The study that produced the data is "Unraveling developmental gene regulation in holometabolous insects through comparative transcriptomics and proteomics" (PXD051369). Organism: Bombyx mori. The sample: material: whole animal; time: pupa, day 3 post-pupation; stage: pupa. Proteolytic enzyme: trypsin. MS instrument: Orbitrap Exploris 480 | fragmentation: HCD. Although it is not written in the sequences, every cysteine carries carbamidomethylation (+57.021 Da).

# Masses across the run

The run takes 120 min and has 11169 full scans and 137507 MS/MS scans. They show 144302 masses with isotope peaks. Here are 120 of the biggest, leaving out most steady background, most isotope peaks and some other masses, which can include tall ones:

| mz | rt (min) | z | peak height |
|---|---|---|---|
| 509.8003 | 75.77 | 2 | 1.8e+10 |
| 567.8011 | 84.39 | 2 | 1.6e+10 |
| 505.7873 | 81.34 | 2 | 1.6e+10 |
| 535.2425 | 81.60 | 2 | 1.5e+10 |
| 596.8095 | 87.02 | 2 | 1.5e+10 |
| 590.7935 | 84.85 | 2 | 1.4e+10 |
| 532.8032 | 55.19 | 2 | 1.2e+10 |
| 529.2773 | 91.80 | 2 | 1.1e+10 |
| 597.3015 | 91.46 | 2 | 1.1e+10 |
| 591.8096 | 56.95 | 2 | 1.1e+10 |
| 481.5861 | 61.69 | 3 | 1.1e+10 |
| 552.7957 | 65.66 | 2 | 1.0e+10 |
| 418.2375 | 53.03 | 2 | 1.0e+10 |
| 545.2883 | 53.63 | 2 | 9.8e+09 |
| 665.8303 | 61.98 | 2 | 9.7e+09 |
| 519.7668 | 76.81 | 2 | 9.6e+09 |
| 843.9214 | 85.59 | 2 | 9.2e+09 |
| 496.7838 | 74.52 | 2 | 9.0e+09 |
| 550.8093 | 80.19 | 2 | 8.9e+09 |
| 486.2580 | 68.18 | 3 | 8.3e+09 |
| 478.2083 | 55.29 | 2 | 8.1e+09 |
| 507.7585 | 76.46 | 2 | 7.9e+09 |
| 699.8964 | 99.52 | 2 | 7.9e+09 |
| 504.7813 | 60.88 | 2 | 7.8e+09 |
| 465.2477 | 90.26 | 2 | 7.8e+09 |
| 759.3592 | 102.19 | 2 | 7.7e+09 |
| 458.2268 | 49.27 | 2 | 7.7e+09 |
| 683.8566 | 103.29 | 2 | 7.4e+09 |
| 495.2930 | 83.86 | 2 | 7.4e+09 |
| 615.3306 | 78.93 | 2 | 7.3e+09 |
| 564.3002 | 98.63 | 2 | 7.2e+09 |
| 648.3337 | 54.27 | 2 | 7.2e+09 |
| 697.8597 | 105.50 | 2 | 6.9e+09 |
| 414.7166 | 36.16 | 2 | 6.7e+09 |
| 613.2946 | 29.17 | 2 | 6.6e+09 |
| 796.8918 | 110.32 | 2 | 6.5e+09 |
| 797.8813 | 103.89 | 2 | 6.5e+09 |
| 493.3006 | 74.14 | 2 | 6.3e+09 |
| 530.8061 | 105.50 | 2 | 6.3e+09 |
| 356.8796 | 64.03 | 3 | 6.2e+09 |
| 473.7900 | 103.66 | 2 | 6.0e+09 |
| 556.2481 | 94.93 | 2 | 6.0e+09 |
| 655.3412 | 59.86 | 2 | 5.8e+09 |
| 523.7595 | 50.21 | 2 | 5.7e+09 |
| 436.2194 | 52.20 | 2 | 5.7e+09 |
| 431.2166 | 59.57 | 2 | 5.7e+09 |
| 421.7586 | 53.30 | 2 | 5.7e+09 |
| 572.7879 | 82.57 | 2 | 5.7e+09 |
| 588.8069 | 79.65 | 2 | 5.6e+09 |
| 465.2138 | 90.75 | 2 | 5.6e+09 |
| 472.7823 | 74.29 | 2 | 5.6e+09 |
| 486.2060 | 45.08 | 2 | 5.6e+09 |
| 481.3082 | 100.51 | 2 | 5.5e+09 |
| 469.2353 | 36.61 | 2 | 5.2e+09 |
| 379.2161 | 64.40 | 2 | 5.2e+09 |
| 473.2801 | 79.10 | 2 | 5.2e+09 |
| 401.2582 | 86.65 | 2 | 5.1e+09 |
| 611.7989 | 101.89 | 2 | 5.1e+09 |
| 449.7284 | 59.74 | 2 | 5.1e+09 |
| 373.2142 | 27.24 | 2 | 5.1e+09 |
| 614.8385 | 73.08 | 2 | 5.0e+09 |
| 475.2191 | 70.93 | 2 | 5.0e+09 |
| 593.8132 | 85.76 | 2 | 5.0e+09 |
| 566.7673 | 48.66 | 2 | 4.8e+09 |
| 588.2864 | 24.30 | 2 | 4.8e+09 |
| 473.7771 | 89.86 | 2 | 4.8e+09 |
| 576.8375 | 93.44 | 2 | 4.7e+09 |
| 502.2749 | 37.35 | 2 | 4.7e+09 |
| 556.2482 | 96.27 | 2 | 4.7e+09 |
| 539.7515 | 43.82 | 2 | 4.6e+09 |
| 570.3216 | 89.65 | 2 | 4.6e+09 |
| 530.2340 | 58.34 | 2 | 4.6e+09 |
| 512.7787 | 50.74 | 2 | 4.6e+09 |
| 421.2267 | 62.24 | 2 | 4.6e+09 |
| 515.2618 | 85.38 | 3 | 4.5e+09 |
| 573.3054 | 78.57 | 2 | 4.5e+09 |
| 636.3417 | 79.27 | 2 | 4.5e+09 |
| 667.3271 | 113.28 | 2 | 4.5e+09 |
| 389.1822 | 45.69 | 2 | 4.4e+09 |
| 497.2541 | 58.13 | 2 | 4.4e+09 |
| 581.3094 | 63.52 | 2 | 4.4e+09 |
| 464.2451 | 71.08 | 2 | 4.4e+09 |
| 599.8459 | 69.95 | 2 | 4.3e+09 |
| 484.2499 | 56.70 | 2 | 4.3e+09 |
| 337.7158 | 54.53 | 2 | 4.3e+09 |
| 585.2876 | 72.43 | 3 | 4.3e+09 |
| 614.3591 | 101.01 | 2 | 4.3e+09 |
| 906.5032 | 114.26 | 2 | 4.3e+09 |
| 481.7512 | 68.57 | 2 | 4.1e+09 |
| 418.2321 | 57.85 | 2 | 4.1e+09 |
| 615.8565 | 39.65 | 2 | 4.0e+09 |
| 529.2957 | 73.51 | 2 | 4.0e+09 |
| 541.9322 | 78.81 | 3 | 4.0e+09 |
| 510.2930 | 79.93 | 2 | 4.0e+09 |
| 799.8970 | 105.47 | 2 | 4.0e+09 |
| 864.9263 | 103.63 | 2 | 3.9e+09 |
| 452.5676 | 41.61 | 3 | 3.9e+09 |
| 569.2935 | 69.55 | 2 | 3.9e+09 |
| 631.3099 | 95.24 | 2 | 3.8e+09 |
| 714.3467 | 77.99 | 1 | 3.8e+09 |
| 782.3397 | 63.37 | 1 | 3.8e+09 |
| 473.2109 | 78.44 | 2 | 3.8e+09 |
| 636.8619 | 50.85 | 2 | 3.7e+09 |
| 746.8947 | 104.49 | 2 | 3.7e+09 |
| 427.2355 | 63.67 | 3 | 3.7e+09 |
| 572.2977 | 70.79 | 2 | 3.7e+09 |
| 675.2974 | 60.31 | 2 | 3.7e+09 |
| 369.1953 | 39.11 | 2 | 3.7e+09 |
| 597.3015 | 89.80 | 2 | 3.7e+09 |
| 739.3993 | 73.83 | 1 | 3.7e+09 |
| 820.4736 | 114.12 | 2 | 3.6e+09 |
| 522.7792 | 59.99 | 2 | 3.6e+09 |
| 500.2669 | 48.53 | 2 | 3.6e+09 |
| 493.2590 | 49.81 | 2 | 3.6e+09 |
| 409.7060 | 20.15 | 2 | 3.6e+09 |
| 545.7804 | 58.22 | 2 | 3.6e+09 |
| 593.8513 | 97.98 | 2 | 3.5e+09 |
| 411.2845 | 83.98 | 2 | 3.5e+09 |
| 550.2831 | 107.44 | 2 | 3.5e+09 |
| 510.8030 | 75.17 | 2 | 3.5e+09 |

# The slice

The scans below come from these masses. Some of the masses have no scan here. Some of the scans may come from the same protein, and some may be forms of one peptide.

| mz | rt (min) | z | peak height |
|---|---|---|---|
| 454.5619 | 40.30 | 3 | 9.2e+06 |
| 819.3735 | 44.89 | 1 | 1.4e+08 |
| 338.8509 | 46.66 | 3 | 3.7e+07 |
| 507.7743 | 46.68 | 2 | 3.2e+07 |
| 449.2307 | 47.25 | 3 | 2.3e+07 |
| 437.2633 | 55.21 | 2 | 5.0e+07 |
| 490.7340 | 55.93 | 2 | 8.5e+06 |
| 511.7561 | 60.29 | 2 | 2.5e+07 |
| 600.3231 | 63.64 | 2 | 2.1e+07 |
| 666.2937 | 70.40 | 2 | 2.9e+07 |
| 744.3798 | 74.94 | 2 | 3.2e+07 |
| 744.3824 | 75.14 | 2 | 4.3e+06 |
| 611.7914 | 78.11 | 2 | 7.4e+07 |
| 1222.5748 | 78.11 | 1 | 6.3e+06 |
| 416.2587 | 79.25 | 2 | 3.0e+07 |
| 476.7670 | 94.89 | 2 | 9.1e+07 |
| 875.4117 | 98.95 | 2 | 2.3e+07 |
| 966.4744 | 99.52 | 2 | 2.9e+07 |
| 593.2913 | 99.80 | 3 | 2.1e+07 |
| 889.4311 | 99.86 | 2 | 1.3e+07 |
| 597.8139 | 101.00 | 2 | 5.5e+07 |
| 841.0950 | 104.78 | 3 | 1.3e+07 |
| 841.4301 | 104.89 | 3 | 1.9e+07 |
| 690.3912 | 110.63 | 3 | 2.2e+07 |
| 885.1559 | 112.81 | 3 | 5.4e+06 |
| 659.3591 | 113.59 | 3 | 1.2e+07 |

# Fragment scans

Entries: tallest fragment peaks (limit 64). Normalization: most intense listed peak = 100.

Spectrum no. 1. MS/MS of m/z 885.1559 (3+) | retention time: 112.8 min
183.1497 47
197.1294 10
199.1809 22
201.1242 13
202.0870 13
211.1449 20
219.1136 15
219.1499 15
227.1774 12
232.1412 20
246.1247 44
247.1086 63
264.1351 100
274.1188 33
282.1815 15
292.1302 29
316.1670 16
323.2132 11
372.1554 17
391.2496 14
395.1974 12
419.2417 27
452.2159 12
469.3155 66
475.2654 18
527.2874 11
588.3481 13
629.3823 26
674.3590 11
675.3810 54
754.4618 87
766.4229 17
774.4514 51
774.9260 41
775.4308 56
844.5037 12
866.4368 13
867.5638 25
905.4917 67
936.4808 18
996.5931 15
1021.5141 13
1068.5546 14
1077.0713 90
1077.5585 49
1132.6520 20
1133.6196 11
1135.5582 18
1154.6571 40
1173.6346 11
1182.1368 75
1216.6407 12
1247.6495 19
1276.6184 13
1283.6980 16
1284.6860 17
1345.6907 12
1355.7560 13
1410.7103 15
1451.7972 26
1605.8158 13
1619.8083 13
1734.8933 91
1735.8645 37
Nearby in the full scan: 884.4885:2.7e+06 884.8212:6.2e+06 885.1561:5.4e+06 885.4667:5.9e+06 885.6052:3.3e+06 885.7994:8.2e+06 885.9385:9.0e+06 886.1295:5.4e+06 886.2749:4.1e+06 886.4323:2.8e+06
Shortlist:
1. VFSVSTAVLAAGPPAEGTELPVNLVGR isolated at M+2 (prob. 90%)
Fragment assignments: 219.1499 (a2+), 232.1412 (y2+), 316.1670 (b3-H2O+), 674.3590 (b7-H2O+), 754.4618 (y7+), 766.4229 (y15-NH3++), 774.9260 (y15++), 775.4308 (y15++ M+1), 996.5931 (y9+), 1154.6571 (y11+), 1283.6980 (y12+), 1451.7972 (y14+)

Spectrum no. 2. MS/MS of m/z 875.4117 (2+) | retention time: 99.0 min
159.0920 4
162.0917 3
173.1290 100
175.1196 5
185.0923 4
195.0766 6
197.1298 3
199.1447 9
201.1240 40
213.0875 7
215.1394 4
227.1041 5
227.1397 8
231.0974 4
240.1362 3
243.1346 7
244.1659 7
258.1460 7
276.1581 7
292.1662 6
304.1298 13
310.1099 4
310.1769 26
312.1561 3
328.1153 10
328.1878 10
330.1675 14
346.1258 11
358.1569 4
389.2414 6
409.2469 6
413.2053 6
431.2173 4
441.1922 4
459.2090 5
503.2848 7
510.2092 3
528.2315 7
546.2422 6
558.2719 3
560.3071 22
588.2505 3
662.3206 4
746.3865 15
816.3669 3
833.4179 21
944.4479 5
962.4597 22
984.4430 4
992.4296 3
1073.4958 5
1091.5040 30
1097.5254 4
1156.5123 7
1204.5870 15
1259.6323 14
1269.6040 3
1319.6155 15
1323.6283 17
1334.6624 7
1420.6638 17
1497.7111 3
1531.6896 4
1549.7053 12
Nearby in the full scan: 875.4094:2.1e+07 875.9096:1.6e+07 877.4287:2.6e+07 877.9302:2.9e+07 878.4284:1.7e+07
Shortlist:
1. SIETDLEESWGNIEK (prob. 99%)
Fragment assignments: 159.0920 (imm W), 173.1290 (a2+), 201.1240 (b2+), 213.0875 (int. ET-H2O), 215.1394 (int. IE-CO), 231.0974 (int. ET), 243.1346 (int. IE), 258.1460 (y2-H2O+), 276.1581 (y2+), 312.1561 (b3-H2O+), 328.1153 (int. ETD-H2O), 330.1675 (b3+), 346.1258 (int. ETD), 389.2414 (y3+), 413.2053 (b4-H2O+), 431.2173 (b4+), 459.2090 (int. IETD), 503.2848 (y4+), 528.2315 (b5-H2O+), 546.2422 (b5+), 560.3071 (y5+), 746.3865 (y6+), 833.4179 (y7+), 944.4479 (y8-H2O+), 962.4597 (y8+), 1073.4958 (y9-H2O+), 1091.5040 (y9+), 1204.5870 (y10+), 1319.6155 (y11+), 1420.6638 (y12+), 1531.6896 (y13-H2O+), 1549.7053 (y13+)

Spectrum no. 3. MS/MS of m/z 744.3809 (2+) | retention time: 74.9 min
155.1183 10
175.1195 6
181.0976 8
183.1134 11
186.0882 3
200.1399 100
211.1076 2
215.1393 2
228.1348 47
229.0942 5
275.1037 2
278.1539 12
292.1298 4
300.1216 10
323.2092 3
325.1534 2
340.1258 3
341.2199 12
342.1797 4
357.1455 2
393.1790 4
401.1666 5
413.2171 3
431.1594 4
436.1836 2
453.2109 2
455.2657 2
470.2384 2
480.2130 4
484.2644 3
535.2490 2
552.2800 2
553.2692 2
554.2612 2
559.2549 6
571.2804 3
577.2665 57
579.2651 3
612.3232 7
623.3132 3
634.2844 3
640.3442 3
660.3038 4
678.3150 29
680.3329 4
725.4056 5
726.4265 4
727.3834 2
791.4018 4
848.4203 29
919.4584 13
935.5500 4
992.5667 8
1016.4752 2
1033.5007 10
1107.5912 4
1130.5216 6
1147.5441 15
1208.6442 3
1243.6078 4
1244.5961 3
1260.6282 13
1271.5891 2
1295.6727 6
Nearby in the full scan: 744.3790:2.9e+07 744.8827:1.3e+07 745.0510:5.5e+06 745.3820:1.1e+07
Shortlist:
1. NILNNAGITPSDMK (prob. 99%)
Fragment assignments: 186.0882 (int. NA), 200.1399 (a2+), 211.1076 (b2-NH3+), 215.1393 (int. IT), 228.1348 (b2+), 229.0942 (int. NN), 278.1539 (y2+), 300.1216 (int. PSD), 323.2092 (b3-H2O+), 341.2199 (b3+), 342.1797 (int. LNN), 393.1790 (y3+), 401.1666 (int. TPSD), 413.2171 (int. LNNA), 431.1594 (int. PSDM), 455.2657 (b4+), 480.2130 (y4+), 552.2800 (b5-NH3+), 559.2549 (y5-H2O+), 577.2665 (y5+), 623.3132 (b6-NH3+), 640.3442 (b6+), 660.3038 (y6-H2O+), 678.3150 (y6+), 680.3329 (b7-NH3+), 791.4018 (y7+), 848.4203 (y8+), 919.4584 (y9+), 1016.4752 (y10-NH3+), 1033.5007 (y10+), 1130.5216 (y11-NH3+), 1147.5441 (y11+), 1243.6078 (y12-NH3+), 1260.6282 (y12+)
Further peaks fit a co-eluting peptide: YQGTSVTSLSTDGPLIQTAHR (3+, m/z 744.71): 175.1195 (y1+), 292.1298 (b2+), 484.2644 (y4+), 612.3232 (y5+), 725.4056 (y6+), 935.5500 (y8+), 992.5667 (y9+), 1107.5912 (y10+), 1208.6442 (y11+), 1295.6727 (y12+)

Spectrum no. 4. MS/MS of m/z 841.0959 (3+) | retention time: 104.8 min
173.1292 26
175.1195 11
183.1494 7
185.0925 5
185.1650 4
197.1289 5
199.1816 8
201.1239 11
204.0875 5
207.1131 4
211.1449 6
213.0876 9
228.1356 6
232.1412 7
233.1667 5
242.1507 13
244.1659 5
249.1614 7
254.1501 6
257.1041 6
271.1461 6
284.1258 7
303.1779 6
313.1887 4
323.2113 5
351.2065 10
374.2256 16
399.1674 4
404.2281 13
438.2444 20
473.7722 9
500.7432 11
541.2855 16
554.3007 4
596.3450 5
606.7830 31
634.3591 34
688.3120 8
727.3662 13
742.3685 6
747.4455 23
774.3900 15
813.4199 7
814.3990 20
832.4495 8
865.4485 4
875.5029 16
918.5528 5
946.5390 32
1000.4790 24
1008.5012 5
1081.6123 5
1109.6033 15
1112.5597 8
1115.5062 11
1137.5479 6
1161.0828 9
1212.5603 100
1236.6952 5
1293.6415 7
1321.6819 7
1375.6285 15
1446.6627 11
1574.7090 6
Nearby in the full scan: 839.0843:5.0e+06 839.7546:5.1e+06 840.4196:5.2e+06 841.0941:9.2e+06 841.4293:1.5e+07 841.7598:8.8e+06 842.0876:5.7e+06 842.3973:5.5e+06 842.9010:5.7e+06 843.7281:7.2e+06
Shortlist:
1. SLPPGVSPVLQAYPDWSWHTAGR (prob. 99%)
Fragment assignments: 173.1292 (a2+), 175.1195 (y1+), 183.1494 (int. LP-CO), 185.0925 (int. SP), 197.1289 (int. PV), 201.1239 (b2+), 211.1449 (int. LP), 213.0876 (int. PD), 232.1412 (y2+), 242.1507 (int. LQ), 254.1501 (int. PGV), 271.1461 (y5++), 303.1779 (y3+), 313.1887 (int. LQA), 351.2065 (int. PPGV), 399.1674 (int. PDW), 404.2281 (y4+), 500.7432 (y8++), 541.2855 (y5+), 606.7830 (y10++), 688.3120 (y11++), 727.3662 (y6+), 774.3900 (y21+++), 814.3990 (y7+), 1000.4790 (y8+), 1112.5597 (y20++), 1115.5062 (y9+), 1161.0828 (y21++), 1212.5603 (y10+), 1375.6285 (y11+), 1446.6627 (y12+), 1574.7090 (y13+)

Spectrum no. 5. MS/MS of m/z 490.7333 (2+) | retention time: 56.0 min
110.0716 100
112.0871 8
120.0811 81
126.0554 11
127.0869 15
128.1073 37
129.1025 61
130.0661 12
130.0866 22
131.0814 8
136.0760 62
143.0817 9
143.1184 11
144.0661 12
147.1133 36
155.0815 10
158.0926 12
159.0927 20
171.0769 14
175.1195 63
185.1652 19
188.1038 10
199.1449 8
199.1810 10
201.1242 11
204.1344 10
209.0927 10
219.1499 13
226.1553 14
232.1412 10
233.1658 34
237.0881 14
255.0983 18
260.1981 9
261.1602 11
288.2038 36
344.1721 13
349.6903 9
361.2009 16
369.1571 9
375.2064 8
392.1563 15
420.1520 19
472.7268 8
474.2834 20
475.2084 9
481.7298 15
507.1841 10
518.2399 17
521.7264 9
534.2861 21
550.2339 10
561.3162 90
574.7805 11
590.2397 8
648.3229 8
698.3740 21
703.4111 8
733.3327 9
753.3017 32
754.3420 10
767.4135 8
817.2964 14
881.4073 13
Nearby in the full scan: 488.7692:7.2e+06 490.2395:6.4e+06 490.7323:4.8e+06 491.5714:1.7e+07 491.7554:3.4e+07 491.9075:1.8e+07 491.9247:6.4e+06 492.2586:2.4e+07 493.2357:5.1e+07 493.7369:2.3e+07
Shortlist: none found

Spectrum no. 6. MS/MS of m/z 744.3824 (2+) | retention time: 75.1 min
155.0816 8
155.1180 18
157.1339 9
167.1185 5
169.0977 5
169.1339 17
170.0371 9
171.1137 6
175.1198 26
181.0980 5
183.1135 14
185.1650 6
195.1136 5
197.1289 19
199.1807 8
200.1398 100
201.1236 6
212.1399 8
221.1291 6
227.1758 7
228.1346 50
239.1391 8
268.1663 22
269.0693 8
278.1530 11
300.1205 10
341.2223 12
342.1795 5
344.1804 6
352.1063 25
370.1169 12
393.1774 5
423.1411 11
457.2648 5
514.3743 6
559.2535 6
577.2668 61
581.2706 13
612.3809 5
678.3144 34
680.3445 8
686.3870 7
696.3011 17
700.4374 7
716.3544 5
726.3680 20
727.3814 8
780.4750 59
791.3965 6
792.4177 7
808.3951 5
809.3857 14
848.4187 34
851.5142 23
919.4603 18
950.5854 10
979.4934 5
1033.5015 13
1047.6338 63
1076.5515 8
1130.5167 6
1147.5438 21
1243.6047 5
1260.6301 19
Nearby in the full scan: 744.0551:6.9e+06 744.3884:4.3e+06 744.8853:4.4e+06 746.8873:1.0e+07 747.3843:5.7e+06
Same precursor as scan 3 and at about the same time. Recurring here: that scan's y5+, y6+, y7+, y8+, y9+, y10+, y11+ and y12+.
Shortlist:
1. NILNNAGITPSDMK (prob. 99%)
Fragment assignments: 171.1137 (int. GI), 199.1807 (int. IL-CO), 200.1398 (a2+), 227.1758 (int. IL), 228.1346 (b2+), 278.1530 (y2+), 300.1205 (int. PSD), 341.2223 (b3+), 342.1795 (int. LNN), 393.1774 (y3+), 559.2535 (y5-H2O+), 577.2668 (y5+), 678.3144 (y6+), 680.3445 (b7-NH3+), 791.3965 (y7+), 848.4187 (y8+), 919.4603 (y9+), 1033.5015 (y10+), 1130.5167 (y11-NH3+), 1147.5438 (y11+), 1243.6047 (y12-NH3+), 1260.6301 (y12+)

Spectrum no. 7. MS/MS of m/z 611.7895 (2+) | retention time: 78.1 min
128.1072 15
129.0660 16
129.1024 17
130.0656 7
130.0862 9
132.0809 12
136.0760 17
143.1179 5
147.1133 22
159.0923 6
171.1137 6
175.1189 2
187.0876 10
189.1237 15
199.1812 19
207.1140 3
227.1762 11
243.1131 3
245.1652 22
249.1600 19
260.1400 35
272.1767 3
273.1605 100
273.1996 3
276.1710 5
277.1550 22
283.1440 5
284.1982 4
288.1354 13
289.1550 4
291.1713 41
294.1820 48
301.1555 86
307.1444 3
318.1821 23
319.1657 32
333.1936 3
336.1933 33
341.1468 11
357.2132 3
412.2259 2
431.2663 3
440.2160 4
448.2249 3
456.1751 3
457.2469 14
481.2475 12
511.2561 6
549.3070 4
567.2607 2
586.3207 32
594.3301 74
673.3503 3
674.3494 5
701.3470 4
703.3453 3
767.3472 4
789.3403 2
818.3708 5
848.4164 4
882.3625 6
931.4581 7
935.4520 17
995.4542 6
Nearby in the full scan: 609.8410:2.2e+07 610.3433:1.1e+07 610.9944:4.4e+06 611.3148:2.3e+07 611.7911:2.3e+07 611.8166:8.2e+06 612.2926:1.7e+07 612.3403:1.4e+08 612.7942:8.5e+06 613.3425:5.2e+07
Shortlist:
1. TWSFDPDQVK (prob. 99%)
Fragment assignments: 129.1024 (y1-H2O+), 130.0862 (y1-NH3+), 147.1133 (y1+), 159.0923 (imm W), 260.1400 (a2+), 288.1354 (b2+), 357.2132 (y3-NH3+), 586.3207 (y5+), 701.3470 (y6+), 848.4164 (y7+), 935.4520 (y8+)

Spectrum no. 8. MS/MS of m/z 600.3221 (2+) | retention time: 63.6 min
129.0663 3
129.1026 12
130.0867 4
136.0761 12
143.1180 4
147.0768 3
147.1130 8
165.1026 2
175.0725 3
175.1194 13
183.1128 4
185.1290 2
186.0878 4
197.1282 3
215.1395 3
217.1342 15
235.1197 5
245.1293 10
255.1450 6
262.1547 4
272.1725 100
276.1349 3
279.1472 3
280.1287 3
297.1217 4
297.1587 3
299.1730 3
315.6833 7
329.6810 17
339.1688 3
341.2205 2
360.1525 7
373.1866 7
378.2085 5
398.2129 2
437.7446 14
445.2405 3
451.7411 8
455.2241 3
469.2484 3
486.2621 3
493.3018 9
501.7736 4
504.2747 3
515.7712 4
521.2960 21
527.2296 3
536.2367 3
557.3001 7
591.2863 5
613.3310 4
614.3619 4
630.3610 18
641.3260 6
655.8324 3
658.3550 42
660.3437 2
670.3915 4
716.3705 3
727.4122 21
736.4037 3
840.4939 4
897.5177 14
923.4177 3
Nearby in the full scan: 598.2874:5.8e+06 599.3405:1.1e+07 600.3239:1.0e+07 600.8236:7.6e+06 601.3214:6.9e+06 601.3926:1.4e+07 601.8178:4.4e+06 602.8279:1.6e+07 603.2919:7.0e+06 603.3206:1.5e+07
Shortlist:
1. SSQGLGLAVDPR (prob. 99%)
Fragment assignments: 147.0768 (a2+), 175.0725 (b2+), 175.1194 (y1+), 255.1450 (y2-NH3+), 272.1725 (y2+), 299.1730 (int. QGL), 341.2205 (int. GLGL), 360.1525 (b4+), 455.2241 (b5-H2O+), 557.3001 (y5+), 670.3915 (y6+), 727.4122 (y7+), 840.4939 (y8+), 897.5177 (y9+)

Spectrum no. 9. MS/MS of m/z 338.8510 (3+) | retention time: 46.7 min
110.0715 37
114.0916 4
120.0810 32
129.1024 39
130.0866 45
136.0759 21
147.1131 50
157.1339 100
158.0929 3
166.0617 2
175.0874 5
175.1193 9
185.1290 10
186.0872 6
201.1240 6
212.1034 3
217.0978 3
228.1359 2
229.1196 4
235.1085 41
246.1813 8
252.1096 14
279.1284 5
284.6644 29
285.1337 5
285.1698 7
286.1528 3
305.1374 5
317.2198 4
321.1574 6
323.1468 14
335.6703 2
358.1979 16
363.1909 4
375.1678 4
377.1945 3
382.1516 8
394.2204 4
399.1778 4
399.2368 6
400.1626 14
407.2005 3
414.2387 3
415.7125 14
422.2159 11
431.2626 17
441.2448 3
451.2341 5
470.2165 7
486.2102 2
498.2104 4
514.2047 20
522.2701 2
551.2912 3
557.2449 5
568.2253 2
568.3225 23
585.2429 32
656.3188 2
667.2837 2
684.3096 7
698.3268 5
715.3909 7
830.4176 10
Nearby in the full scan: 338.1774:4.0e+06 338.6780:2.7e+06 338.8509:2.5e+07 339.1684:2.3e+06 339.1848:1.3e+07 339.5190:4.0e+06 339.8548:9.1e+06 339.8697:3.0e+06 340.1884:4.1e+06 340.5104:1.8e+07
Shortlist:
1. AIDFHNAVK (prob. 99%)
Fragment assignments: 110.0715 (imm H), 120.0810 (imm F), 129.1024 (y1-H2O+), 130.0866 (y1-NH3+), 147.1131 (y1+), 157.1339 (a2+), 158.0929 (int. NA-CO), 185.1290 (b2+), 186.0872 (int. NA), 201.1240 (int. ID-CO), 229.1196 (int. ID), 246.1813 (y2+), 252.1096 (int. HN), 284.6644 (y5++), 285.1337 (int. FH), 317.2198 (y3+), 323.1468 (int. HNA), 358.1979 (y6++), 399.1778 (int. FHN), 400.1626 (int. DFH), 407.2005 (y7-NH3++), 414.2387 (y4-NH3+), 415.7125 (y7++), 422.2159 (int. HNAV), 431.2626 (y4+), 470.2165 (int. FHNA), 514.2047 (int. DFHN), 551.2912 (y5-NH3+), 568.3225 (y5+), 698.3268 (b6+), 715.3909 (y6+), 830.4176 (y7+)

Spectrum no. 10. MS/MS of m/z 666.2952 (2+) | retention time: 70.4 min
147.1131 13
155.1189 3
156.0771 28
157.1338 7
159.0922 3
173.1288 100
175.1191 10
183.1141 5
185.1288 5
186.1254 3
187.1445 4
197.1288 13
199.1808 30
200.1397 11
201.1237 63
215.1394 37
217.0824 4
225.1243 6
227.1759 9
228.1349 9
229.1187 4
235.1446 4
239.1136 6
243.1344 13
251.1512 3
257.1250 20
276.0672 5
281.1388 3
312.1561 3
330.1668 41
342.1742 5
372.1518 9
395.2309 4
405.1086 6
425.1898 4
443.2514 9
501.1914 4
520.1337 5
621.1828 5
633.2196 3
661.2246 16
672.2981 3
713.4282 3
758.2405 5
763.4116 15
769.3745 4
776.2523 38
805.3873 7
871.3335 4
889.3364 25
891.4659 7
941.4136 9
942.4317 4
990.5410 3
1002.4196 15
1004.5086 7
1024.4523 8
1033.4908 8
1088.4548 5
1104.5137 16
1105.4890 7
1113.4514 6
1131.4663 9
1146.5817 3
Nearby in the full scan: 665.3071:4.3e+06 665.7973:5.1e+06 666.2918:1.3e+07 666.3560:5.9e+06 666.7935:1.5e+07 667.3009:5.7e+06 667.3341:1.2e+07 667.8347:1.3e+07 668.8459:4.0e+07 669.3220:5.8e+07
Shortlist:
1. SLELIDCEDTH (prob. 99%)
Fragment assignments: 156.0771 (y1+), 173.1288 (a2+), 183.1141 (b2-H2O+), 199.1808 (int. LI-CO), 201.1237 (b2+), 215.1394 (int. LE-CO), 217.0824 (int. DT), 225.1243 (int. LE-H2O), 227.1759 (int. LI), 229.1187 (int. ID), 239.1136 (y2-H2O+), 243.1344 (int. LE), 257.1250 (y2+), 276.0672 (int. DC), 312.1561 (b3-H2O+), 330.1668 (b3+), 372.1518 (y3+), 405.1086 (int. DCE), 443.2514 (b4+), 501.1914 (y4+), 520.1337 (int. DCED), 661.2246 (y5+), 758.2405 (y6-H2O+), 776.2523 (y6+), 871.3335 (y7-H2O+), 889.3364 (y7+), 942.4317 (b8-H2O+), 1002.4196 (y8+), 1113.4514 (y9-H2O+), 1131.4663 (y9+)

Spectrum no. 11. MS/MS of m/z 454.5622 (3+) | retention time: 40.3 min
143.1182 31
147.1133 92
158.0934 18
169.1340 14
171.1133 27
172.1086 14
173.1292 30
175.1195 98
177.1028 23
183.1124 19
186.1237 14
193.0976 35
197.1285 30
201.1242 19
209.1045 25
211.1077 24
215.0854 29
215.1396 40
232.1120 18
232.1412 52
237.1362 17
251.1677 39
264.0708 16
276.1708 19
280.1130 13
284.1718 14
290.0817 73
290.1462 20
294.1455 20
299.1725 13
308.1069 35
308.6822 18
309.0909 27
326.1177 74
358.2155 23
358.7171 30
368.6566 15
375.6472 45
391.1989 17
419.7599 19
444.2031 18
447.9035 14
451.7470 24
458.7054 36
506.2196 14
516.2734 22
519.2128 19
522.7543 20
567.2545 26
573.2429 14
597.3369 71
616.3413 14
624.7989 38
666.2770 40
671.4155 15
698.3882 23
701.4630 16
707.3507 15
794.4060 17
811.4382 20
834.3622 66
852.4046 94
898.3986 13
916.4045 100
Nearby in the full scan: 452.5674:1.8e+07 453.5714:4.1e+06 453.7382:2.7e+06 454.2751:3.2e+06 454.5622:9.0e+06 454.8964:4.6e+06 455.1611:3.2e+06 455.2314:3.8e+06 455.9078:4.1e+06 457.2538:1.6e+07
Shortlist:
1. LGFKPM(ox)VECHK (prob. 99%)
Fragment assignments: 143.1182 (a2+), 147.1133 (y1+), 171.1133 (b2+), 284.1718 (y2+), 444.2031 (y3+), 458.7054 (y7++), 522.7543 (y8++), 573.2429 (y4+), 624.7989 (y10++), 852.4046 (y7-CH4SO+), 898.3986 (y7-H2O+), 916.4045 (y7+)

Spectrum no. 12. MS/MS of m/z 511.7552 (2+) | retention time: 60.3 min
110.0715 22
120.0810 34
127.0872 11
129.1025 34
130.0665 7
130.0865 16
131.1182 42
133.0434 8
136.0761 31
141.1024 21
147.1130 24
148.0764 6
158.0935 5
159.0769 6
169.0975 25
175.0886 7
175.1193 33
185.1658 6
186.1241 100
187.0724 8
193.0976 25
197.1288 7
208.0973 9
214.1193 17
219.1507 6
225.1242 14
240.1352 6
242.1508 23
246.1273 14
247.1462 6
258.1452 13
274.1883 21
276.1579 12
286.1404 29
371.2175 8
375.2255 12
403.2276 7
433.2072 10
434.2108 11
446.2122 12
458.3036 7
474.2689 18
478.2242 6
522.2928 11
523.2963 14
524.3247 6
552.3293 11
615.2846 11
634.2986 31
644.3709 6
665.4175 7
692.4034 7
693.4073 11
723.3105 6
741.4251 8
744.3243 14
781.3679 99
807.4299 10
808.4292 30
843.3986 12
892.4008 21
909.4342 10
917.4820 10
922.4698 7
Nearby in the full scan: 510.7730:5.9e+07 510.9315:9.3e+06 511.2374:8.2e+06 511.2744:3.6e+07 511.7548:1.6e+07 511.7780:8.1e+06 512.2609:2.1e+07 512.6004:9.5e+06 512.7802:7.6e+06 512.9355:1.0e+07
Shortlist:
1. LQFCAEVR (prob. 90%)
Fragment assignments: 120.0810 (imm F), 133.0434 (imm C(cam)), 158.0935 (y1-NH3+), 175.1193 (y1+), 225.1242 (b2-NH3+), 242.1508 (b2+), 274.1883 (y2+), 403.2276 (y3+), 446.2122 (y7-H2O++), 474.2689 (y4+), 634.2986 (y5+), 781.3679 (y6+), 892.4008 (y7-NH3+), 909.4342 (y7+)
Further peaks fit a co-eluting peptide: NVDAVFVEK (2+, m/z 510.77): 147.1130 (y1+), 214.1193 (b2+), 276.1579 (y2+), 375.2255 (y3+), 522.2928 (y4+), 692.4034 (y6+), 807.4299 (y7+)

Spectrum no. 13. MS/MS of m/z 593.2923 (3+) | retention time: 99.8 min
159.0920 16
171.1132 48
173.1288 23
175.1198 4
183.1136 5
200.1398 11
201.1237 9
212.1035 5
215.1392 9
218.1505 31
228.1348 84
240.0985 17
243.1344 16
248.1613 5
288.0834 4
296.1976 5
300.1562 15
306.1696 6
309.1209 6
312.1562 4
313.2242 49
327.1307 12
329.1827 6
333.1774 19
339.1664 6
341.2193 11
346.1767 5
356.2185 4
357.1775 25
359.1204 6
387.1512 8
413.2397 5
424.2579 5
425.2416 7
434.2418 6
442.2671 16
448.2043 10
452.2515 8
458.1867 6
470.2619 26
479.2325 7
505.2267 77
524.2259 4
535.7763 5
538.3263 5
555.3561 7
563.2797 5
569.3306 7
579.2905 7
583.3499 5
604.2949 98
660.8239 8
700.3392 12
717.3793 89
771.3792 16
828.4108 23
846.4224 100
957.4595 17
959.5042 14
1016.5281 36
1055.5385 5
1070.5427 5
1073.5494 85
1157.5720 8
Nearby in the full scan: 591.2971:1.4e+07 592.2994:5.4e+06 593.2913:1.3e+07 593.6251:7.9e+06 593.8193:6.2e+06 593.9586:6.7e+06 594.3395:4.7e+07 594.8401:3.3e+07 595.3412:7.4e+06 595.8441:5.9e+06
Shortlist:
1. EQSLYSLWAHEWTK (prob. 90%)
Fragment assignments: 159.0920 (imm W), 240.0985 (b2-H2O+), 248.1613 (y2+), 327.1307 (b3-H2O+), 434.2418 (y3+), 479.2325 (y7++), 535.7763 (y8++), 563.2797 (y4+), 579.2905 (y9++), 660.8239 (y10++), 700.3392 (y5+), 771.3792 (y6+), 957.4595 (y7+), 1070.5427 (y8+), 1157.5720 (y9+)

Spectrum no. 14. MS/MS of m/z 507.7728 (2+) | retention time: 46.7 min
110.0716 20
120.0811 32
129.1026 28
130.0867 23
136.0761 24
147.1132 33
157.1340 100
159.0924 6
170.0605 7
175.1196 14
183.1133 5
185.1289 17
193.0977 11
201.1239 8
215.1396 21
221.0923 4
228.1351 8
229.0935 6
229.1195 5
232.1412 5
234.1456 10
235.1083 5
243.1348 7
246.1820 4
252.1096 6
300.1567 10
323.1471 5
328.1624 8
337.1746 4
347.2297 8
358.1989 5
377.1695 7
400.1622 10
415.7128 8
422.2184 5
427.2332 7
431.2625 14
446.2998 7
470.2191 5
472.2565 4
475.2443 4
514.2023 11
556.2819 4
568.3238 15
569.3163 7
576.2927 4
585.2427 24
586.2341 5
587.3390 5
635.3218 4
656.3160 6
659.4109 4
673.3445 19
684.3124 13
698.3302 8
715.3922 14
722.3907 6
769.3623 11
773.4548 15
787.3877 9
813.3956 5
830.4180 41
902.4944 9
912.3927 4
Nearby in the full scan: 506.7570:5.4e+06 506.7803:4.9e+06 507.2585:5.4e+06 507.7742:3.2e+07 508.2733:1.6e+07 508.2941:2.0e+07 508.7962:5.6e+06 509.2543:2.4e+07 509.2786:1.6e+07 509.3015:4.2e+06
The same neutral mass as scan 9, in a different charge state and at about the same time. Recurring here: scan 9's y1+, y2+, y4+, y5+, y6+, y6++, y7+ and y7++.
Shortlist:
1. AIDFHNAVK (prob. 99%)
Fragment assignments: 110.0716 (imm H), 120.0811 (imm F), 129.1026 (y1-H2O+), 130.0867 (y1-NH3+), 147.1132 (y1+), 157.1340 (a2+), 185.1289 (b2+), 201.1239 (int. ID-CO), 229.1195 (int. ID), 246.1820 (y2+), 252.1096 (int. HN), 300.1567 (b3+), 323.1471 (int. HNA), 358.1989 (y6++), 400.1622 (int. DFH), 415.7128 (y7++), 422.2184 (int. HNAV), 431.2625 (y4+), 470.2191 (int. FHNA), 472.2565 (y8++), 514.2023 (int. DFHN), 568.3238 (y5+), 698.3302 (b6+), 715.3922 (y6+), 769.3623 (b7+), 813.3956 (y7-NH3+), 830.4180 (y7+)
Further peaks fit a co-eluting peptide: LENNVVLSK (2+, m/z 508.29): 234.1456 (y2+), 243.1348 (b2+), 347.2297 (y3+), 446.2998 (y4+), 659.4109 (y6+), 773.4548 (y7+), 902.4944 (y8+)

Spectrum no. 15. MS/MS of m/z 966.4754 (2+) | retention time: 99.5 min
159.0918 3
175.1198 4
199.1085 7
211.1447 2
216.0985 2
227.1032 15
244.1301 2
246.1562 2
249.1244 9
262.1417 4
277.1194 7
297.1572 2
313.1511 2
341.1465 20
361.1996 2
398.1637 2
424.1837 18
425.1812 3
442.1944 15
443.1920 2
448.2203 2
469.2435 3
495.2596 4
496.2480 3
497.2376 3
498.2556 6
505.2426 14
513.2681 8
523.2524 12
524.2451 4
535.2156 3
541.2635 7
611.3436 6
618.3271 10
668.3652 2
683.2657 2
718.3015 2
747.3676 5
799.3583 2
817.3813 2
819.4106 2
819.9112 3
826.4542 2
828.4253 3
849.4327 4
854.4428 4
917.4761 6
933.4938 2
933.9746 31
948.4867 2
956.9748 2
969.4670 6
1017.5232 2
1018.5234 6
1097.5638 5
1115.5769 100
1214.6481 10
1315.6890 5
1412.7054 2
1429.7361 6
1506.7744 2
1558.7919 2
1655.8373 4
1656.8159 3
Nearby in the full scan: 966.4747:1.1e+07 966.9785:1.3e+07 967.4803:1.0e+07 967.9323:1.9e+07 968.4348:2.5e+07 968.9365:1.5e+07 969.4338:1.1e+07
Shortlist:
1. FEPENTVPTGLEIGWDK (prob. 99%)
Fragment assignments: 159.0918 (imm W), 199.1085 (int. PT), 216.0985 (int. NT), 227.1032 (int. EP), 244.1301 (y2-H2O+), 249.1244 (a2+), 262.1417 (y2+), 277.1194 (b2+), 341.1465 (int. PEN), 442.1944 (int. PENT), 448.2203 (y3+), 498.2556 (int. PTGLE), 505.2426 (y4+), 541.2635 (int. PENTV), 611.3436 (int. PTGLEI), 618.3271 (y5+), 718.3015 (b6+), 747.3676 (y6+), 799.3583 (b7-H2O+), 817.3813 (b7+), 819.4106 (y15-H2O++), 819.9112 (y15-NH3++), 828.4253 (y15++), 917.4761 (y8+), 1018.5234 (y9+), 1097.5638 (y10-H2O+), 1115.5769 (y10+), 1214.6481 (y11+), 1315.6890 (y12+), 1412.7054 (y13-NH3+), 1429.7361 (y13+), 1558.7919 (y14+), 1655.8373 (y15+)

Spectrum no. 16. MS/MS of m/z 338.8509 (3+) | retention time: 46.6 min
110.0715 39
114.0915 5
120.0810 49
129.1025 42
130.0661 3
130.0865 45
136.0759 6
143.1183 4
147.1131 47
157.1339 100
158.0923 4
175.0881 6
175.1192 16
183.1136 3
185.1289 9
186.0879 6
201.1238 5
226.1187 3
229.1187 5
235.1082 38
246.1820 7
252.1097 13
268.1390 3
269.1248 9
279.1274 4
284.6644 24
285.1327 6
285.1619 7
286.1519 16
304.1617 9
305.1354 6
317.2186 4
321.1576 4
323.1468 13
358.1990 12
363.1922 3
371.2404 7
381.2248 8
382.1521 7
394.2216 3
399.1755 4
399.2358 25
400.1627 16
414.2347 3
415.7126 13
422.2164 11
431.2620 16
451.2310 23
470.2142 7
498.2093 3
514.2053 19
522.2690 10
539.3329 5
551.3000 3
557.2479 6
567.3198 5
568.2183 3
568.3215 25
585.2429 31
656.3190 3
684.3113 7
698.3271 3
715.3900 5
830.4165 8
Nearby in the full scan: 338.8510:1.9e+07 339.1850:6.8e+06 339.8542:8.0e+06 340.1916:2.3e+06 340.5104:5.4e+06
Same neutral mass as scan 14, in a different charge state and at about the same time. Recurring here: that scan's y1+, y2+, y4+, y5+, y6+, y6++, y7+ and y7++.
Shortlist:
1. AIDFHNAVK (prob. 99%)
Fragment assignments: 110.0715 (imm H), 120.0810 (imm F), 129.1025 (y1-H2O+), 130.0865 (y1-NH3+), 147.1131 (y1+), 157.1339 (a2+), 158.0923 (int. NA-CO), 185.1289 (b2+), 186.0879 (int. NA), 201.1238 (int. ID-CO), 229.1187 (int. ID), 246.1820 (y2+), 252.1097 (int. HN), 284.6644 (y5++), 285.1327 (int. FH), 317.2186 (y3+), 323.1468 (int. HNA), 358.1990 (y6++), 399.1755 (int. FHN), 400.1627 (int. DFH), 414.2347 (y4-NH3+), 415.7126 (y7++), 422.2164 (int. HNAV), 431.2620 (y4+), 470.2142 (int. FHNA), 514.2053 (int. DFHN), 551.3000 (y5-NH3+), 568.3215 (y5+), 698.3271 (b6+), 715.3900 (y6+), 830.4165 (y7+)

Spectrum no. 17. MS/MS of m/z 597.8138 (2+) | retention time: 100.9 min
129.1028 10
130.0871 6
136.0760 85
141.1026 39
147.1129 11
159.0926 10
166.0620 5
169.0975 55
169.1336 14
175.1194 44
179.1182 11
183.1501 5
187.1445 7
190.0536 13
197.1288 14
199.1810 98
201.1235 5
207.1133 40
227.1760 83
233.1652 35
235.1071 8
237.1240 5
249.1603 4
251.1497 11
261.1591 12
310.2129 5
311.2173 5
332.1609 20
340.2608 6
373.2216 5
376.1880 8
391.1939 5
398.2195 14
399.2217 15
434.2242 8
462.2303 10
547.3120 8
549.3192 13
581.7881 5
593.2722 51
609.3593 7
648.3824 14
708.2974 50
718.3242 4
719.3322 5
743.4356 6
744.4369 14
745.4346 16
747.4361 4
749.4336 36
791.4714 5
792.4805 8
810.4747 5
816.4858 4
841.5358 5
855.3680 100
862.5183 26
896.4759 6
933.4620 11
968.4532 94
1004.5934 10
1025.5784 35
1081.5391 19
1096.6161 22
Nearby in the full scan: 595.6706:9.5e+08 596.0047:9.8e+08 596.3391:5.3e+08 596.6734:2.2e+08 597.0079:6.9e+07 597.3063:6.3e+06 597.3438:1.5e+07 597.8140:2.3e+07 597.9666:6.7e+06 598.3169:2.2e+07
Shortlist:
1. ILIFDMATDR (prob. 99%)
Fragment assignments: 175.1194 (y1+), 199.1810 (a2+), 227.1760 (b2+), 233.1652 (int. IF-CO), 261.1591 (int. IF), 340.2608 (b3+), 376.1880 (int. IFD), 391.1939 (y3+), 462.2303 (y4+), 593.2722 (y5+), 708.2974 (y6+), 855.3680 (y7+), 968.4532 (y8+), 1081.5391 (y9+)

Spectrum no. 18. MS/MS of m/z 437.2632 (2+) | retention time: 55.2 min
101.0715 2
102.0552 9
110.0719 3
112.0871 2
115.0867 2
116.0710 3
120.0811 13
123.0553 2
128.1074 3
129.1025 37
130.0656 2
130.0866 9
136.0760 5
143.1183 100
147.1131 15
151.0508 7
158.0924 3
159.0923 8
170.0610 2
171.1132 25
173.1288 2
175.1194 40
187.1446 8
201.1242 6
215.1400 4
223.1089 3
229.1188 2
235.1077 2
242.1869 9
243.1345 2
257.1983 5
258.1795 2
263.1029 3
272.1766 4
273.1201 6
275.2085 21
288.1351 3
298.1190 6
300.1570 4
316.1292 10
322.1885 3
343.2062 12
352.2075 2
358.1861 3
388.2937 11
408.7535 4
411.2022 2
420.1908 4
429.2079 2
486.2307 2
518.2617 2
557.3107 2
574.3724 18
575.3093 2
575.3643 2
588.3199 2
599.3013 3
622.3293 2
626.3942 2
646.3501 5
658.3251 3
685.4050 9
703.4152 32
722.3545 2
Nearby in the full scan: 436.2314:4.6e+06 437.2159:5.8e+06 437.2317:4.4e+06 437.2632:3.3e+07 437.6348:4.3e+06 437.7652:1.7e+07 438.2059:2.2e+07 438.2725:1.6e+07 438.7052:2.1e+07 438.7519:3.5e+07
Shortlist:
1. GLEWLKK (prob. 99%)
Fragment assignments: 102.0552 (imm E), 129.1025 (y1-H2O+), 130.0866 (y1-NH3+), 143.1183 (a2+), 147.1131 (y1+), 159.0923 (imm W), 171.1132 (b2+), 215.1400 (int. LE-CO), 242.1869 (int. LK), 243.1345 (int. LE), 257.1983 (y2-H2O+), 258.1795 (y2-NH3+), 275.2085 (y2+), 288.1351 (int. EW-CO), 298.1190 (int. EW-H2O), 300.1570 (b3+), 316.1292 (int. EW), 343.2062 (y5-H2O++), 352.2075 (y5++), 388.2937 (y3+), 408.7535 (y6++), 486.2307 (b4+), 557.3107 (int. EWLK), 574.3724 (y4+), 685.4050 (y5-H2O+), 703.4152 (y5+)

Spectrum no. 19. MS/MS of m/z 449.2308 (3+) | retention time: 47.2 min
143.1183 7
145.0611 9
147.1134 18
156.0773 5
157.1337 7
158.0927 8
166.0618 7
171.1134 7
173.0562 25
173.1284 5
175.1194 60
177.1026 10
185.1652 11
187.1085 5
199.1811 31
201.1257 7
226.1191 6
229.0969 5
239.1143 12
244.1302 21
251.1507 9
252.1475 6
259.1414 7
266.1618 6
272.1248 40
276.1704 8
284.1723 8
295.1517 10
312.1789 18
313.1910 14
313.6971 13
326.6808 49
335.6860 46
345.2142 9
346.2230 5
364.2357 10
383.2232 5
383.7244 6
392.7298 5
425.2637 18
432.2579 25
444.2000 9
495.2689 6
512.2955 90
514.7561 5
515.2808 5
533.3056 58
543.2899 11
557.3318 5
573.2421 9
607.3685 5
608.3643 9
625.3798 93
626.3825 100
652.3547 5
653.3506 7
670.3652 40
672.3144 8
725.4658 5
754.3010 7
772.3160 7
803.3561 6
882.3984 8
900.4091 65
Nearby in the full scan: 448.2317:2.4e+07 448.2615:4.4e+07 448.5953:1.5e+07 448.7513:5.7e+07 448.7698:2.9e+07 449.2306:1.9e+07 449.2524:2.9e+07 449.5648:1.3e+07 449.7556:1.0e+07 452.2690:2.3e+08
Relative to scan 11, this peptide measures about 15.99 Da lighter. Shared peaks include that scan's b2+, y1+, y2+, y3+ and y4+. Moved by the same mass, divided by the ion's charge: scan 11's y7+ to 900.4091, y8++ to 514.7561.
Shortlist:
1. LGFKPMVECHK (prob. 90%)
Fragment assignments: 143.1183 (a2+), 147.1134 (y1+), 171.1134 (b2+), 266.1618 (y2-H2O+), 284.1723 (y2+), 444.2000 (y3+), 514.7561 (y8++), 573.2421 (y4+), 672.3144 (y5+), 803.3561 (y6+), 882.3984 (y7-H2O+), 900.4091 (y7+)

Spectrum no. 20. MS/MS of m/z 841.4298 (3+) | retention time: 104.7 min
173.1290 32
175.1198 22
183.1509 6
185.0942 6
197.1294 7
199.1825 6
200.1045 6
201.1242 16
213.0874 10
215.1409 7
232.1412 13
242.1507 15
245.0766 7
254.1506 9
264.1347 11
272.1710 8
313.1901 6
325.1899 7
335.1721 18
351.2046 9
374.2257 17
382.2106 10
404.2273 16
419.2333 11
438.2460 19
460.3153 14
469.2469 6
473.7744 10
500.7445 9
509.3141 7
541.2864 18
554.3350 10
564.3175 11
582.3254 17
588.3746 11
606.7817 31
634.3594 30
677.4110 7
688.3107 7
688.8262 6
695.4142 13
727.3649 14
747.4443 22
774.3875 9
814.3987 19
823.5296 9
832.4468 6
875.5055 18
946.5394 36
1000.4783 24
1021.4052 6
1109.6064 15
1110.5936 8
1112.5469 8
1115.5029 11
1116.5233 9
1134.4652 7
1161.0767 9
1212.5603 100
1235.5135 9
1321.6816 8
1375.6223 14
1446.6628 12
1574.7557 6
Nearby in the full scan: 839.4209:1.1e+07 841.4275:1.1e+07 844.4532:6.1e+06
Shortlist:
1. SLPPGVSPVLQAYPDWSWHTAGR isolated at M+1 (prob. 99%)
Fragment assignments: 173.1290 (a2+), 175.1198 (y1+), 185.0942 (int. SP), 197.1294 (int. PV), 200.1045 (int. QA), 201.1242 (b2+), 213.0874 (int. PD), 232.1412 (y2+), 242.1507 (int. LQ), 254.1506 (int. PGV), 313.1901 (int. LQA), 351.2046 (int. PPGV), 404.2273 (y4+), 500.7445 (y8++), 509.3141 (int. PVLQA), 541.2864 (y5+), 606.7817 (y10++), 688.3107 (y11++), 727.3649 (y6+), 774.3875 (y21+++), 814.3987 (y7+), 1000.4783 (y8+), 1112.5469 (y20++), 1115.5029 (y9+), 1161.0767 (y21++), 1212.5603 (y10+), 1375.6223 (y11+), 1446.6628 (y12+)

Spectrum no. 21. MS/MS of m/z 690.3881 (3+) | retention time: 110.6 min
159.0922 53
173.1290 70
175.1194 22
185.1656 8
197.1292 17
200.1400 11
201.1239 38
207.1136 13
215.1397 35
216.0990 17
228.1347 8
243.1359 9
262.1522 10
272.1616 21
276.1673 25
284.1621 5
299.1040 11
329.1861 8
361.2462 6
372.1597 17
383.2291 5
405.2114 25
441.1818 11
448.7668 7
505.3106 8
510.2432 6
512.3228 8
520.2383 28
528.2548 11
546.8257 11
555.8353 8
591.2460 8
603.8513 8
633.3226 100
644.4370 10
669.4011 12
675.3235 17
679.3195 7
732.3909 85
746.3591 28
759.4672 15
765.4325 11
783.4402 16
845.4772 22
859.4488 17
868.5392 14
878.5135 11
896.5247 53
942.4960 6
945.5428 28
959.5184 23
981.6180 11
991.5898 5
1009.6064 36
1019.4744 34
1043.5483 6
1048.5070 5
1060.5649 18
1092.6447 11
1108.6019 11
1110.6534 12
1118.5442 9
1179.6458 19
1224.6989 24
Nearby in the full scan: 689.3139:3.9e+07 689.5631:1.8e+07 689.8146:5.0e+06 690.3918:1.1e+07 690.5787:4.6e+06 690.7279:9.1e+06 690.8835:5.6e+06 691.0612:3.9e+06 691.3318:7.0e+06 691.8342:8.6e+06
Shortlist:
1. ELLRPSSLLTNLVLDETR (prob. 90%)
Fragment assignments: 173.1290 (int. SL-CO), 175.1194 (y1+), 200.1400 (int. NL-CO), 201.1239 (int. SL), 215.1397 (a2+), 216.0990 (int. TN), 228.1347 (int. NL), 243.1359 (b2+), 276.1673 (y2+), 329.1861 (int. LTN), 405.2114 (y3+), 448.7668 (b8++), 505.3106 (b9++), 512.3228 (b4+), 520.2383 (y4+), 546.8257 (b10-H2O++), 555.8353 (b10++), 603.8513 (b11-H2O++), 633.3226 (y5+), 669.4011 (b12++), 732.3909 (y6+), 765.4325 (b7-H2O+), 783.4402 (b7+), 845.4772 (y7+), 878.5135 (b8-H2O+), 896.5247 (b8+), 942.4960 (y8-NH3+), 959.5184 (y8+), 981.6180 (a9+), 991.5898 (b9-H2O+), 1009.6064 (b9+), 1043.5483 (y9-NH3+), 1060.5649 (y9+), 1092.6447 (b10-H2O+), 1110.6534 (b10+), 1224.6989 (b11+)

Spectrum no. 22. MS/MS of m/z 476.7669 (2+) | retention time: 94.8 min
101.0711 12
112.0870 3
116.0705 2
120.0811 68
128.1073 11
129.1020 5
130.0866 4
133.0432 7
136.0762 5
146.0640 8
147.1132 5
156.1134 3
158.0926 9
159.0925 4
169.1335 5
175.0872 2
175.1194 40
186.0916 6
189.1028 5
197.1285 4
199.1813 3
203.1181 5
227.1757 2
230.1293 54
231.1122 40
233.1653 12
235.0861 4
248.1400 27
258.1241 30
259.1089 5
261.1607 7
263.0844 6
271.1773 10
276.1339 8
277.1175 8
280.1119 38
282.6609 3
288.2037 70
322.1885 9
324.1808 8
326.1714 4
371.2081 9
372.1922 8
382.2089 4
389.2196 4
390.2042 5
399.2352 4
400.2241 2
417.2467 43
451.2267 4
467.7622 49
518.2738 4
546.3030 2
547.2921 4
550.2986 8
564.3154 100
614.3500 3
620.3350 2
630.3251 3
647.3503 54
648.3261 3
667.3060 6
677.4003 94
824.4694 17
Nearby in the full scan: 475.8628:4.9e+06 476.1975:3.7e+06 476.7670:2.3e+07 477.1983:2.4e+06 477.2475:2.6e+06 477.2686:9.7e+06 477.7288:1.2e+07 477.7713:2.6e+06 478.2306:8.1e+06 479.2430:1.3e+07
Shortlist:
1. QFLFEIR (prob. 99%)
Fragment assignments: 101.0711 (a1+), 112.0870 (imm R-NH3), 120.0811 (imm F), 158.0926 (y1-NH3+), 175.1194 (y1+), 233.1653 (int. FL-CO), 248.1400 (a2+), 258.1241 (b2-H2O+), 259.1089 (b2-NH3+), 261.1607 (int. FL), 271.1773 (y2-NH3+), 276.1339 (b2+), 277.1175 (int. FE), 282.6609 (y4++), 288.2037 (y2+), 371.2081 (b3-H2O+), 372.1922 (b3-NH3+), 389.2196 (b3+), 390.2042 (int. LFE), 399.2352 (y3-H2O+), 400.2241 (y3-NH3+), 417.2467 (y3+), 467.7622 (prec-H2O++), 518.2738 (b4-H2O+), 546.3030 (y4-H2O+), 547.2921 (y4-NH3+), 564.3154 (y4+), 677.4003 (y5+), 824.4694 (y6+)

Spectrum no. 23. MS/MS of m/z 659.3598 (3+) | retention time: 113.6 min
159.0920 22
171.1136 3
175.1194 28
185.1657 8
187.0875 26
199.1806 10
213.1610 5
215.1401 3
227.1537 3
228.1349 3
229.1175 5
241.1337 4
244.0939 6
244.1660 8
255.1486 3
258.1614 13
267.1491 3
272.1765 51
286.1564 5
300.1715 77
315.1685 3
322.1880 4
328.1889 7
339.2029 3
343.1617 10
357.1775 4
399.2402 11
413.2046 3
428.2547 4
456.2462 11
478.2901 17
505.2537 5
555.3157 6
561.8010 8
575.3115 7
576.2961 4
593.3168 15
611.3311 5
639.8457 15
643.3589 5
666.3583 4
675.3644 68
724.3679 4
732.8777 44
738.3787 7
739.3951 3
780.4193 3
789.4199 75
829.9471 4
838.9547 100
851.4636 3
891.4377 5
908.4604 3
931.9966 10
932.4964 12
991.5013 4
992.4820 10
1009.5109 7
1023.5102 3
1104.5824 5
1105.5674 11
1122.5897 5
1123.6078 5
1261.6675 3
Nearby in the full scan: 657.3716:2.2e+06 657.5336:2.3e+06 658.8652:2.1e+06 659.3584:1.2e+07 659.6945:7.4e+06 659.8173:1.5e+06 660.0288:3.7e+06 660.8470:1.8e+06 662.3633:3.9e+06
Shortlist:
1. LWVLDAGVITSLDDFRR (prob. 99%)
Fragment assignments: 159.0920 (imm W), 175.1194 (y1+), 185.1657 (int. VL-CO), 213.1610 (int. VL), 215.1401 (int. IT), 228.1349 (int. AGV), 229.1175 (int. LD), 244.0939 (int. DAG), 258.1614 (int. WV-CO), 272.1765 (a2+), 286.1564 (int. WV), 300.1715 (b2+), 328.1889 (int. VLD), 343.1617 (int. DAGV), 357.1775 (int. LDAG), 399.2402 (b3+), 478.2901 (y3+), 505.2537 (y8++), 561.8010 (y9++), 575.3115 (y4-H2O+), 576.2961 (y4-NH3+), 593.3168 (y4+), 611.3311 (y10++), 639.8457 (y11++), 666.3583 (y12-H2O++), 675.3644 (y12++), 724.3679 (y13-NH3++), 732.8777 (y13++), 780.4193 (y14-H2O++), 789.4199 (y14++), 829.9471 (y15-H2O++), 838.9547 (y15++), 891.4377 (y7-NH3+), 908.4604 (y7+), 931.9966 (y16++), 932.4964 (y16++ M+1), 991.5013 (y8-H2O+), 992.4820 (y8-NH3+), 1009.5109 (y8+), 1104.5824 (y9-H2O+), 1105.5674 (y9-NH3+), 1122.5897 (y9+), 1261.6675 (y11-NH3+)

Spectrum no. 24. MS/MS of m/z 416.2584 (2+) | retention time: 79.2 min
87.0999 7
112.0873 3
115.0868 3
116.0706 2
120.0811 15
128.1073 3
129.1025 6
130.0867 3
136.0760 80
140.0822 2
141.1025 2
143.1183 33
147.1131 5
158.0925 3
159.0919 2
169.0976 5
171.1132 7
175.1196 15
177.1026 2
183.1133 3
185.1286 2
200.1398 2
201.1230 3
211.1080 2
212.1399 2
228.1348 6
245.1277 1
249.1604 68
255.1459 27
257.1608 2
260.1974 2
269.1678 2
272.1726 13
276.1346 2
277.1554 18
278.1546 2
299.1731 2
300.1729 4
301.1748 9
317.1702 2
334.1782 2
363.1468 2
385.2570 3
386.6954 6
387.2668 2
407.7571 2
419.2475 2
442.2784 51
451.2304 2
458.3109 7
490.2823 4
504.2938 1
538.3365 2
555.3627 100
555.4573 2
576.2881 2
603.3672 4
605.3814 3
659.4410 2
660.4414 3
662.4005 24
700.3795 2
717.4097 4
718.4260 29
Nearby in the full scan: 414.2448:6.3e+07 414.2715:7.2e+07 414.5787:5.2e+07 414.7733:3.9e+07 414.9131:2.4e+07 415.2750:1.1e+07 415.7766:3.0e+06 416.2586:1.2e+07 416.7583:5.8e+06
Shortlist:
1. LYLGIPR (prob. 98%)
Fragment assignments: 112.0873 (imm R-NH3), 136.0760 (imm Y), 143.1183 (int. LG-CO), 158.0925 (y1-NH3+), 171.1132 (int. LG), 175.1196 (y1+), 249.1604 (a2+), 255.1459 (y2-NH3+), 272.1726 (y2+), 277.1554 (b2+), 334.1782 (int. YLG), 385.2570 (y3+), 442.2784 (y4+), 538.3365 (y5-NH3+), 555.3627 (y5+), 718.4260 (y6+)

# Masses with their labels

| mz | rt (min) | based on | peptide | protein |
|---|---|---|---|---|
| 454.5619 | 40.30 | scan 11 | LGFKPM(ox)VECHK | Uncharacterized protein (A0A8R2AJ32) |
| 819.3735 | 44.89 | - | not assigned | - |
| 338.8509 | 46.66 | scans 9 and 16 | AIDFHNAVK | Uncharacterized protein (A0A8R2AJ32) |
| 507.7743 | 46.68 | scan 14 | AIDFHNAVK | Uncharacterized protein (A0A8R2AJ32) |
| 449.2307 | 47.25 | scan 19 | LGFKPMVECHK | Uncharacterized protein (A0A8R2AJ32) |
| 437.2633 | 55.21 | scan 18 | GLEWLKK | Uncharacterized protein (A0A8R2AJ32) |
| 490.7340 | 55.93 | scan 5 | not assigned | - |
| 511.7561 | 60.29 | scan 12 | LQFCAEVR | Bmyellow-e |
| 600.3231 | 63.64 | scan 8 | SSQGLGLAVDPR | Bmyellow-e |
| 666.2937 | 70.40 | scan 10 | SLELIDCEDTH | Uncharacterized protein (A0A8R2AJ32) |
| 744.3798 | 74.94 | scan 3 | NILNNAGITPSDMK | Uncharacterized protein (A0A8R2AJ32) |
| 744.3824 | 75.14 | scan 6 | NILNNAGITPSDMK | Uncharacterized protein (A0A8R2AJ32) |
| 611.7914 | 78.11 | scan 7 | TWSFDPDQVK | Uncharacterized protein (A0A8R2AJ32) |
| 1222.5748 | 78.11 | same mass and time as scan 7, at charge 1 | TWSFDPDQVK | Uncharacterized protein (A0A8R2AJ32) |
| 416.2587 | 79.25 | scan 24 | LYLGIPR | Bmyellow-e |
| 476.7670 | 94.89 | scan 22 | QFLFEIR | Uncharacterized protein (A0A8R2AJ32) |
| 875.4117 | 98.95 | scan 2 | SIETDLEESWGNIEK | Uncharacterized protein (A0A8R2AJ32) |
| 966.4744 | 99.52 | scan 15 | FEPENTVPTGLEIGWDK | Bmyellow-e |
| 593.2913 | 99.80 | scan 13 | EQSLYSLWAHEWTK | Uncharacterized protein (A0A8R2AJ32) |
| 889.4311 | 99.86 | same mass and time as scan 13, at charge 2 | EQSLYSLWAHEWTK | Uncharacterized protein (A0A8R2AJ32) |
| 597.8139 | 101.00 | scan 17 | ILIFDMATDR | Bmyellow-e |
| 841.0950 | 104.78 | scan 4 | SLPPGVSPVLQAYPDWSWHTAGR | Bmyellow-e |
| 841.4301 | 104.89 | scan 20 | SLPPGVSPVLQAYPDWSWHTAGR isolated at M+1 | Bmyellow-e |
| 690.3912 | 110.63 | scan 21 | ELLRPSSLLTNLVLDETR | Bmyellow-e |
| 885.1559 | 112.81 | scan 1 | VFSVSTAVLAAGPPAEGTELPVNLVGR isolated at M+2 | Bmyellow-e |
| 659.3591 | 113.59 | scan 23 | LWVLDAGVITSLDDFRR | Bmyellow-e |

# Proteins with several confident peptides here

- Scans 1, 4, 8, 12, 15, 17, 20, 21, 23 and 24: 9 peptides of BmYellow-e protein (Bmyellow-e, C8KHT5). These scans cover residues 42-65, 80-102, 124-140, 146-155, 165-182, 268-294, 296-307 and 341-348 of its 410 residues.
- Scans 2, 3, 6, 7, 9, 10, 11, 13, 14, 16, 18, 19 and 22: 9 peptides of Uncharacterized protein (A0A8R2AJ32). These scans cover residues 83-121, 142-148, 153-166, 170-178, 181-191, 196-202 and 208-218 of its 262 residues.